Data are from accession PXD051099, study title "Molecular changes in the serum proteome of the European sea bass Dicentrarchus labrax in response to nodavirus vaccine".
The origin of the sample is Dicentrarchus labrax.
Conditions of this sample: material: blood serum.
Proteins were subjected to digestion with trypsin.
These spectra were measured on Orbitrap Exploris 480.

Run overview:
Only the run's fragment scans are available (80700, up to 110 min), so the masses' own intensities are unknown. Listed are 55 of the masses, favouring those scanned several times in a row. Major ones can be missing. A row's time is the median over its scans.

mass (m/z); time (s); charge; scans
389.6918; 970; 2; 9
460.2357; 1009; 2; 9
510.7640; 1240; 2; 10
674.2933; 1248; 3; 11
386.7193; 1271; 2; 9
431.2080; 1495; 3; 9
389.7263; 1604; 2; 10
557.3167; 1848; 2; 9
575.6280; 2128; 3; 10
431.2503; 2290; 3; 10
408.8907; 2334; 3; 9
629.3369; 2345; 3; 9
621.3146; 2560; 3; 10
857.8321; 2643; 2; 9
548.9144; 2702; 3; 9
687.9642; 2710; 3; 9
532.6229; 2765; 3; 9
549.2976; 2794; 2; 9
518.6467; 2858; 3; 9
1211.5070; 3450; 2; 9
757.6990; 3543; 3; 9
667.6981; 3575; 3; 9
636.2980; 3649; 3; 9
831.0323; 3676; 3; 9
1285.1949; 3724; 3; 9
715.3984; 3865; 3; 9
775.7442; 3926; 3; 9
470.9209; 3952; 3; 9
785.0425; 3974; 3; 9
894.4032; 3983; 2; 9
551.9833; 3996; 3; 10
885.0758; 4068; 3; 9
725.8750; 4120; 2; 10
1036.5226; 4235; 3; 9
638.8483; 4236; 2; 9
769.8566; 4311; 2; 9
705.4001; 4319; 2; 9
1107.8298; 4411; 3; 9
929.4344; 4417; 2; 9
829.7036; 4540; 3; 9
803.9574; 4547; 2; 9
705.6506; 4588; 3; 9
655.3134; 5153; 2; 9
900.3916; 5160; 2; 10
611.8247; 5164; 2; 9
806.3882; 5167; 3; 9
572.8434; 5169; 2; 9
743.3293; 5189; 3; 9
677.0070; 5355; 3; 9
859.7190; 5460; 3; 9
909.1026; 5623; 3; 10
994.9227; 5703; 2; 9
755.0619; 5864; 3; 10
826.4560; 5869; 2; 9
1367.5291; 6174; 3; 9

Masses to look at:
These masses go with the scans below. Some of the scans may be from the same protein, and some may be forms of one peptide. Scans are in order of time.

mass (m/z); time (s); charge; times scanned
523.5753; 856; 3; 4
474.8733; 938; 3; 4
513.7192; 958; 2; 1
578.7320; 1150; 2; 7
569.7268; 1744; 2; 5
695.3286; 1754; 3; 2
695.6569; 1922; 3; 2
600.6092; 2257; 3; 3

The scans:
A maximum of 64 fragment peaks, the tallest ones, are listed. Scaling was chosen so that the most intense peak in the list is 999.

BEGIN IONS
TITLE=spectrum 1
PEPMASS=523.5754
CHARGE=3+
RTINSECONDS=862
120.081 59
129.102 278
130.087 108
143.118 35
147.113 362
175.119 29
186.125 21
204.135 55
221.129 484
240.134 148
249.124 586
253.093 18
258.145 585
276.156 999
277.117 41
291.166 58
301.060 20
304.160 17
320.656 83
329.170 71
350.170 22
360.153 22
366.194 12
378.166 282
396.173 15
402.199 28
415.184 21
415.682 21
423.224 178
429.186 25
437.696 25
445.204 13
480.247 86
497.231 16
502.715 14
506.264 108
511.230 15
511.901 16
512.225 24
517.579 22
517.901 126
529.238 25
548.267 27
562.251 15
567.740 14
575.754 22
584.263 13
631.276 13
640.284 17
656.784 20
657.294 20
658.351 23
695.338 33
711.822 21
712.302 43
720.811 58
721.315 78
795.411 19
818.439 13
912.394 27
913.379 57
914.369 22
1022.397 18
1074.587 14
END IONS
Match: KQREN[Deamidated]GC[Carbamidomethyl]FEQSGK (98%)
Assigned peaks: y1 = 147.113, y1-H2O = 129.102, b2-NH3 = 240.134, p-NH3³⁺ = 517.901, y1-NH3 = 130.087, b5-NH3²⁺ = 320.656, y12²⁺+i = 721.315, b5²⁺ = 329.170, b2-H2O²⁺ = 120.081, y12²⁺ = 720.811, y3 = 291.166, y2 = 204.135, y12-NH3²⁺ = 712.302, y6 = 695.338, y4-NH3 = 402.199, y5 = 548.267, y8 = 912.394, int. QREN[Deamidated] = 529.238, b7-NH3²⁺ = 429.186, b7²⁺ = 437.696, b9²⁺ = 575.754, y2-H2O = 186.125, y11²⁺ = 656.784, b8²⁺ = 511.230, b8-NH3²⁺ = 502.715

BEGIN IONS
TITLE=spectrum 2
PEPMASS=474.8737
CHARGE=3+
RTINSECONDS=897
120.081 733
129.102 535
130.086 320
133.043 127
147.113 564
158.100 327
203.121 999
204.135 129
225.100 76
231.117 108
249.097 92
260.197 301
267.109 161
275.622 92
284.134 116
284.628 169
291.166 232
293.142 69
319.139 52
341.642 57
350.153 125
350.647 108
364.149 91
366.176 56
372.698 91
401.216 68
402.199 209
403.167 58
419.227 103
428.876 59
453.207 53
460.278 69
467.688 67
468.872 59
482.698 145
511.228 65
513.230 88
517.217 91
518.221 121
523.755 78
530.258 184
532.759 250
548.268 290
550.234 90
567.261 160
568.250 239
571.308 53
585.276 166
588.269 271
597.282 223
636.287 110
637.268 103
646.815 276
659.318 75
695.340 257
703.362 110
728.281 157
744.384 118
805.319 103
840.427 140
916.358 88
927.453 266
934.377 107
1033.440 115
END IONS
Relative to scan 1, the neutral mass is about 146.11 Da lighter. The peaks in common include that scan's y1, y2, y3, y5 and y6.
Match: [Gln->pyro-Glu]-QRENGC[Carbamidomethyl]FEQSGK (99%)
Assigned peaks: imm. F = 120.081, y1 = 147.113, y1-H2O = 129.102, y1-NH3 = 130.086, y5 = 548.268, y6 = 695.340, b5 = 568.250, y3 = 291.166, y4-NH3 = 402.199, y5-H2O = 530.258, b5²⁺ = 284.628, b6 = 728.281, y2 = 204.135, imm. C(cam) = 133.043, y4 = 419.227, b5-H2O²⁺ = 275.622, b5-H2O = 550.234, y4-H2O = 401.216, b4 = 511.228, p-H2O³⁺ = 468.872
Probable second peptide in the scan: MVEHSHDQAEIK/3 at m/z 475.23, with b2 = 231.117, y2 = 260.197, y4 = 460.278, y6 = 703.362, y7 = 840.427, y8 = 927.453

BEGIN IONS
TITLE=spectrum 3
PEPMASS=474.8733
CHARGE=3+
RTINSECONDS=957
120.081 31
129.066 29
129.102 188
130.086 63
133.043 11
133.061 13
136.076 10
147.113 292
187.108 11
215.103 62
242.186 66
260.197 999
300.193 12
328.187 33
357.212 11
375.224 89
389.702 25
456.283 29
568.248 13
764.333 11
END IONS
Match: [Gln->pyro-Glu]-QRENGC[Carbamidomethyl]FEQSGK (60%)
Assigned peaks: y1 = 147.113, y1-H2O = 129.102, y1-NH3 = 130.086, imm. F = 120.081, b5 = 568.248, imm. C(cam) = 133.043, y2-NH3 = 187.108

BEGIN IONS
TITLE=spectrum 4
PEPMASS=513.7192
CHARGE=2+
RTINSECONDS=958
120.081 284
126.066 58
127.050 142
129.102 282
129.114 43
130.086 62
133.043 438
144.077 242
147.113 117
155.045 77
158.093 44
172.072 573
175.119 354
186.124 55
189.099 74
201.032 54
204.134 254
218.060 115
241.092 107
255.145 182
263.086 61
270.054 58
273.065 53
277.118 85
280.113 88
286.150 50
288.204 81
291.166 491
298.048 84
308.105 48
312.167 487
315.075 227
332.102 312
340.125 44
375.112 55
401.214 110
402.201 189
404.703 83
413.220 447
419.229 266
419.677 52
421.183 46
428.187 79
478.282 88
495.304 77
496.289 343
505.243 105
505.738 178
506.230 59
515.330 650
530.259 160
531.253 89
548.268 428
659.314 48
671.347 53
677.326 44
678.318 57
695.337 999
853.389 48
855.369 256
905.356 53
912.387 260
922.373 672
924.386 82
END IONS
Compared with scan 2, the neutral mass is about 396.18 Da lighter. The peaks in common include that scan's y1, y2, y3, y4, y5 and y6. Moved by the same mass: scan 2's b5 to 172.072 (b2 here), b6 to 332.102 (b3 here).
Match: NGC[Carbamidomethyl]FEQSGK (99%)
Assigned peaks: y6 = 695.337, b2 = 172.072, y3 = 291.166, imm. C(cam) = 133.043, y5 = 548.268, b3 = 332.102, imm. F = 120.081, y1-H2O = 129.102, y4 = 419.229, y8 = 912.387, y7 = 855.369, y2 = 204.134, a2 = 144.077, b3-NH3 = 315.075, y4-NH3 = 402.201, y5-H2O = 530.259, y1 = 147.113, int. GC[Carbamidomethyl] = 218.060, y4-H2O = 401.214, int. C[Carbamidomethyl]F-CO = 280.113, int. FE = 277.118, y7²⁺ = 428.187, b2-NH3 = 155.045, y1-NH3 = 130.086, y2-H2O = 186.124, y7-NH3²⁺ = 419.677, int. C[Carbamidomethyl]F = 308.105, y6-H2O = 677.326

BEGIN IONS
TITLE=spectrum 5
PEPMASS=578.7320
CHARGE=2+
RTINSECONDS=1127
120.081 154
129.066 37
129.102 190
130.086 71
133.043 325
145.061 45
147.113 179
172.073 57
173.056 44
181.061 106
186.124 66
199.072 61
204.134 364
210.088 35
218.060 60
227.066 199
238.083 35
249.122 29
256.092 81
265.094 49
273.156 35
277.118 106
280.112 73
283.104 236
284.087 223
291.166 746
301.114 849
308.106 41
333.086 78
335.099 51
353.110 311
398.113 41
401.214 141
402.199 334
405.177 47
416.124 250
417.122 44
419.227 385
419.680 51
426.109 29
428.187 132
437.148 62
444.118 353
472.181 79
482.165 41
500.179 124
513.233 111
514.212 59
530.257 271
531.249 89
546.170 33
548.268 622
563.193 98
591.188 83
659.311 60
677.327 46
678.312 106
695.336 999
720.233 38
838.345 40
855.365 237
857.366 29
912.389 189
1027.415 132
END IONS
Compared with scan 1, this peptide measures about 412.25 Da lighter. The peaks in common include that scan's y1, y2, y3, y5, y6 and y8.
Match: EN[Deamidated]GC[Carbamidomethyl]FEQSGK (99%)
Assigned peaks: y6 = 695.336, y3 = 291.166, y5 = 548.268, y4 = 419.227, y2 = 204.134, b4-H2O = 444.118, y4-NH3 = 402.199, imm. C(cam) = 133.043, y5-H2O = 530.257, y7 = 855.365, b3-H2O = 284.087, b2-H2O = 227.066, y1-H2O = 129.102, y8 = 912.389, y1 = 147.113, imm. F = 120.081, y4-H2O = 401.214, y7²⁺ = 428.187, y9 = 1027.415, int. FE = 277.118, y6-NH3 = 678.312, b5-H2O = 591.188, int. N[Deamidated]GC[Carbamidomethyl] = 333.086, int. C[Carbamidomethyl]F-CO = 280.112, y1-NH3 = 130.086, y2-H2O = 186.124, int. C[Carbamidomethyl]FE = 437.148, int. GC[Carbamidomethyl] = 218.060, y9²⁺ = 514.212, int. FEQ = 405.177, y6-H2O = 677.327, int. SG = 145.061, int. N[Deamidated]G = 173.056, int. C[Carbamidomethyl]F = 308.106, y7-NH3 = 838.345, b6-H2O = 720.233, y3-H2O = 273.156, int. FE-CO = 249.122

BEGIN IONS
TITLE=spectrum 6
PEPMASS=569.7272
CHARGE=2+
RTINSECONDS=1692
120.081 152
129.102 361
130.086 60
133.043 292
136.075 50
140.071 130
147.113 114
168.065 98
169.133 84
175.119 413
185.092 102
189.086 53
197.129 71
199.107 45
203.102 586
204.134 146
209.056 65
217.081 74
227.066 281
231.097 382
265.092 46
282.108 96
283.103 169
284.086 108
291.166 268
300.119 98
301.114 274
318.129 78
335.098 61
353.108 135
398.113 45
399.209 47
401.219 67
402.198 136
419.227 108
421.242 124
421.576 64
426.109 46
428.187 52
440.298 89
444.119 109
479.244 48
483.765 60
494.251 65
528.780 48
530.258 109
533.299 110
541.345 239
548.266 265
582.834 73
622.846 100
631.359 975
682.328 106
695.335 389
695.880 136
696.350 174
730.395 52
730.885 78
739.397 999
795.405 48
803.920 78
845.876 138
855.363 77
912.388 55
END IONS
Compared with scan 5, the neutral mass is about 18.01 Da lighter. The peaks in common include scan 5's y2, y3, y4, y5, y6, y7, y7²⁺ and y8.
Match: EN[Ammonia-loss]GC[Carbamidomethyl]FEQSGK (75%)
Assigned peaks: y6 = 695.335, y1-H2O = 129.102, imm. C(cam) = 133.043, b2 = 227.066, y3 = 291.166, y5 = 548.266, imm. F = 120.081, y2 = 204.134, y4-NH3 = 402.198, y1 = 147.113, b4 = 444.119, y5-H2O = 530.258, b3 = 284.086, y4 = 419.227, y7 = 855.363, b2-H2O = 209.056, y1-NH3 = 130.086, y8 = 912.388, y7²⁺ = 428.187, b4-H2O = 426.109

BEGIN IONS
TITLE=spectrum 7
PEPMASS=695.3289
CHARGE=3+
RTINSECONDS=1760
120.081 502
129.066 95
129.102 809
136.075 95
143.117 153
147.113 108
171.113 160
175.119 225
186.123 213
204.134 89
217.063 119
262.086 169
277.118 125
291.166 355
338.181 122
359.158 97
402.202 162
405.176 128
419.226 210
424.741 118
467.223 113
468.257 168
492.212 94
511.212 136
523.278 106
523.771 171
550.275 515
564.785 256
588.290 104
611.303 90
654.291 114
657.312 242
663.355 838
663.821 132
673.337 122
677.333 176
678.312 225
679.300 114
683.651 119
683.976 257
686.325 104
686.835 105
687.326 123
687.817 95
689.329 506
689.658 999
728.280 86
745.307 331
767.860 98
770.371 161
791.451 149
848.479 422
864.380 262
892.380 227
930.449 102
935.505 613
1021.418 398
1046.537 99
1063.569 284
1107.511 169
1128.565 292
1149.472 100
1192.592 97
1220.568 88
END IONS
Match: QRENGC[Carbamidomethyl]FEQSGKLFNNR (99%)
Assigned peaks: p-NH3³⁺ = 689.658, y5 = 663.355, y8 = 935.505, y4 = 550.275, p-H2O³⁺ = 689.329, imm. F = 120.081, y7 = 848.479, b8 = 1021.418, b6 = 745.307, y9 = 1063.569, a7 = 864.380, b7 = 892.380, y1 = 175.119, int. GK = 186.123, y9-NH3²⁺ = 523.771, y8²⁺ = 468.257, y6 = 791.451, b8²⁺ = 511.212, int. FEQ = 405.176, int. FE = 277.118, y7²⁺ = 424.741, y9-H2O²⁺ = 523.278, y10-NH3²⁺ = 588.290, b9 = 1149.472, y9-NH3 = 1046.537, b13²⁺ = 767.860, y10 = 1192.592, int. FEQS = 492.212, b6-NH3 = 728.280

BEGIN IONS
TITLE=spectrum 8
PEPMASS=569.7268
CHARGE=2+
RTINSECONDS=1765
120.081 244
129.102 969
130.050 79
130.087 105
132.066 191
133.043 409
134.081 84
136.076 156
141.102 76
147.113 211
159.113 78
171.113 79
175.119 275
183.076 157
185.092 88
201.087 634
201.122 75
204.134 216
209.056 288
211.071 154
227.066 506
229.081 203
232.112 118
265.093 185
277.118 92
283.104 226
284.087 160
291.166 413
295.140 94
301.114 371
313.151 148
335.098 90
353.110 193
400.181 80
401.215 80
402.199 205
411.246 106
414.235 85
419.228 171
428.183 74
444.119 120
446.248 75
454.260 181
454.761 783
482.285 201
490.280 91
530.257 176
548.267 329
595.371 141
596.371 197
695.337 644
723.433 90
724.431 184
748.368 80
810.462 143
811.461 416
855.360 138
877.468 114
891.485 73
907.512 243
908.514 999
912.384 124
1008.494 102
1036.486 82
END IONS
Against scan 5, this peptide measures about 18.01 Da lighter. The peaks in common include that scan's y2, y3, y4, y5, y6, y7, y7²⁺ and y8.
Match: EN[Ammonia-loss]GC[Carbamidomethyl]FEQSGK (75%)
Assigned peaks: y1-H2O = 129.102, y6 = 695.337, b2 = 227.066, y3 = 291.166, imm. C(cam) = 133.043, y5 = 548.267, b2-H2O = 209.056, imm. F = 120.081, y2 = 204.134, y1 = 147.113, y4-NH3 = 402.199, y5-H2O = 530.257, y4 = 419.228, b3 = 284.087, y7 = 855.360, y8 = 912.384, b4 = 444.119, y1-NH3 = 130.087, y4-H2O = 401.215, y7²⁺ = 428.183

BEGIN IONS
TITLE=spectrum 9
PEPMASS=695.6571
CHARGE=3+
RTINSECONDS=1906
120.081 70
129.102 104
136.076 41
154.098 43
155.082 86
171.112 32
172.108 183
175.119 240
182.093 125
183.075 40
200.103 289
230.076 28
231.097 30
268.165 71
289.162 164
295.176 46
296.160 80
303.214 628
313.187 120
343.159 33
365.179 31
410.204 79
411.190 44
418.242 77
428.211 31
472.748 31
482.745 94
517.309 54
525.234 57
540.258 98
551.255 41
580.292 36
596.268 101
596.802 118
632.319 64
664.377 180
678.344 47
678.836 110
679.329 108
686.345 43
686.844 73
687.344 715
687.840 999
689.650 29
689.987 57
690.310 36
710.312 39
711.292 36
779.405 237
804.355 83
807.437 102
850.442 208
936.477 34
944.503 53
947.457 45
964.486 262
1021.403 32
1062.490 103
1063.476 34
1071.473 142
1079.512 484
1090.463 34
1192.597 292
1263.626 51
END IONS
Match: QRENGC[Carbamidomethyl]FEQSGKLFN[Deamidated]NR (40%); alternatively QRENGC[Carbamidomethyl]FEQSGKLFNN[Deamidated]R (5%)
The fragments leave the site open.
Assigned peaks, taking the likeliest candidate: y1 = 175.119, y2 = 289.162, imm. F = 120.081, p-NH3³⁺ = 689.987, y4 = 551.255, y8 = 936.477, b8 = 1021.403, p-H2O³⁺ = 689.650

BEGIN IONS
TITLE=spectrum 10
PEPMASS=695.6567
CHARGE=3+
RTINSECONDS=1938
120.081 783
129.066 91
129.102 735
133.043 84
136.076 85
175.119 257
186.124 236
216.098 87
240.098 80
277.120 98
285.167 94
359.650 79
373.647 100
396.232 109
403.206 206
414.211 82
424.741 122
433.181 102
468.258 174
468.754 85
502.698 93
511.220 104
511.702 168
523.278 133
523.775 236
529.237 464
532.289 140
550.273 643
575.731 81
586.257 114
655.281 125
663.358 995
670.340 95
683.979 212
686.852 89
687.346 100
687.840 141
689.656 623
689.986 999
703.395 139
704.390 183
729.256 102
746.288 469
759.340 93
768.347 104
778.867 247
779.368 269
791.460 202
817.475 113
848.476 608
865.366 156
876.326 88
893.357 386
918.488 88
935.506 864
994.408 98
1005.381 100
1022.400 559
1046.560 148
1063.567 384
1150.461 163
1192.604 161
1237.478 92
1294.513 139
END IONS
Relative to scan 7, this peptide measures about 0.98 Da heavier. Shared peaks include that scan's y5, y6, y7, y7²⁺, y8, y8²⁺, y9 and y10. Moved by the same mass, divided by the ion's charge: scan 7's b6 to 746.288, b7 to 893.357, b8 to 1022.400, b8²⁺ to 511.702, b9 to 1150.461.
Match: QREN[Deamidated]GC[Carbamidomethyl]FEQSGKLFNNR (99%)
Assigned peaks: p-NH3³⁺ = 689.986, y5 = 663.358, y8 = 935.506, imm. F = 120.081, y4 = 550.273, p-H2O³⁺ = 689.656, y7 = 848.476, b8 = 1022.400, b6 = 746.288, b4 = 529.237, b7 = 893.357, y9 = 1063.567, y13²⁺+i = 779.368, y1 = 175.119, y13²⁺ = 778.867, y9-NH3²⁺ = 523.775, int. GK = 186.124, y3 = 403.206, y6 = 791.460, y8²⁺ = 468.258, b8²⁺ = 511.702, b9 = 1150.461, y10 = 1192.604, a7 = 865.366, y9²⁺ = 532.289, b11 = 1294.513, y9-H2O²⁺ = 523.278, y7²⁺ = 424.741, b5 = 586.257, y6²⁺ = 396.232, b4-H2O = 511.220, b13²⁺ = 768.347, b6-NH3 = 729.256, b6²⁺ = 373.647, b8-NH3 = 1005.381, int. FE = 277.120, a8 = 994.408, y11²⁺ = 670.340, b2 = 285.167, b8-H2O²⁺ = 502.698, b13-H2O²⁺ = 759.340, b10 = 1237.478, y8-NH3 = 918.488, b7-NH3 = 876.326, int. QS = 216.098, imm. C(cam) = 133.043, b3 = 414.211, b9²⁺ = 575.731

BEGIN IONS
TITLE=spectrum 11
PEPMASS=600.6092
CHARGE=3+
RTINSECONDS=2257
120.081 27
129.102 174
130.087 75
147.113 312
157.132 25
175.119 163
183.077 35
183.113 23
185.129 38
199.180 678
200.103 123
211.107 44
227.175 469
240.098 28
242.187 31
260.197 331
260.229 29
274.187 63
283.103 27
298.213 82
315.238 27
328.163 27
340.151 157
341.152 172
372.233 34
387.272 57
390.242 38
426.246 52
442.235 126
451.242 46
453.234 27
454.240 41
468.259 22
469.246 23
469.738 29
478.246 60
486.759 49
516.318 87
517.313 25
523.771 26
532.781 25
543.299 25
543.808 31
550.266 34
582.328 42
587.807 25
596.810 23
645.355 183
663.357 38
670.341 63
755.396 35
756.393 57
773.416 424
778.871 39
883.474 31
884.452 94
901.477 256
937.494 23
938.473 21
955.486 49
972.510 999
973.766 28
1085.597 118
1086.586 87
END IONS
Against scan 7, the neutral mass is about 284.16 Da lighter. The peaks in common include that scan's y1, y4, y5 and y8²⁺.
Match: ENGC[Carbamidomethyl]FEQSGKLFNNR (90%)
Assigned peaks: y1 = 175.119, y11²⁺ = 670.341, y13²⁺ = 778.871, y5 = 663.357, y4 = 550.266, imm. F = 120.081, b3-H2O = 283.103, y9-NH3²⁺ = 523.771, y10-H2O²⁺ = 587.807, y10²⁺ = 596.810, y8²⁺ = 468.259
Probable second peptide in the scan: ILAQQEEIVR/2 at m/z 599.84, with b2 = 227.175, y2 = 274.187, b3 = 298.213, y3 = 387.272, y5 = 645.355, y6 = 773.416, y7 = 901.477, y8 = 972.510, y9 = 1085.597

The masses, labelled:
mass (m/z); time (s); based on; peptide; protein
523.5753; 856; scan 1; KQREN[Deamidated]GC[Carbamidomethyl]FEQSGK; Alpha-2-macroglobulin (A0A8P4G730)
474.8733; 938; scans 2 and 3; [Gln->pyro-Glu]-QRENGC[Carbamidomethyl]FEQSGK; Alpha-2-macroglobulin (A0A8P4G730)
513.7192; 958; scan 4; NGC[Carbamidomethyl]FEQSGK; Alpha-2-macroglobulin (A0A8P4G730)
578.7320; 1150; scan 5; EN[Deamidated]GC[Carbamidomethyl]FEQSGK; Alpha-2-macroglobulin (A0A8P4G730)
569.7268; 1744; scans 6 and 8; EN[Ammonia-loss]GC[Carbamidomethyl]FEQSGK (uncertain); Alpha-2-macroglobulin (A0A8P4G730), if the peptide is right
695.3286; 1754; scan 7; QRENGC[Carbamidomethyl]FEQSGKLFNNR; Alpha-2-macroglobulin (A0A8P4G730)
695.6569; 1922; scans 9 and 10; QREN[Deamidated]GC[Carbamidomethyl]FEQSGKLFNNR; Alpha-2-macroglobulin (A0A8P4G730)
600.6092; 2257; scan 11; ENGC[Carbamidomethyl]FEQSGKLFNNR; Alpha-2-macroglobulin (A0A8P4G730)

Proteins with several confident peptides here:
- Scans 1, 2, 4, 5, 7, 10 and 11: 6 peptides of Alpha-2-macroglobulin (LOC127362165, A0A8P4G730). These scans cover residues 1083-1100 of its 1460 residues. Scans 3, 6, 8 and 9 may belong here too.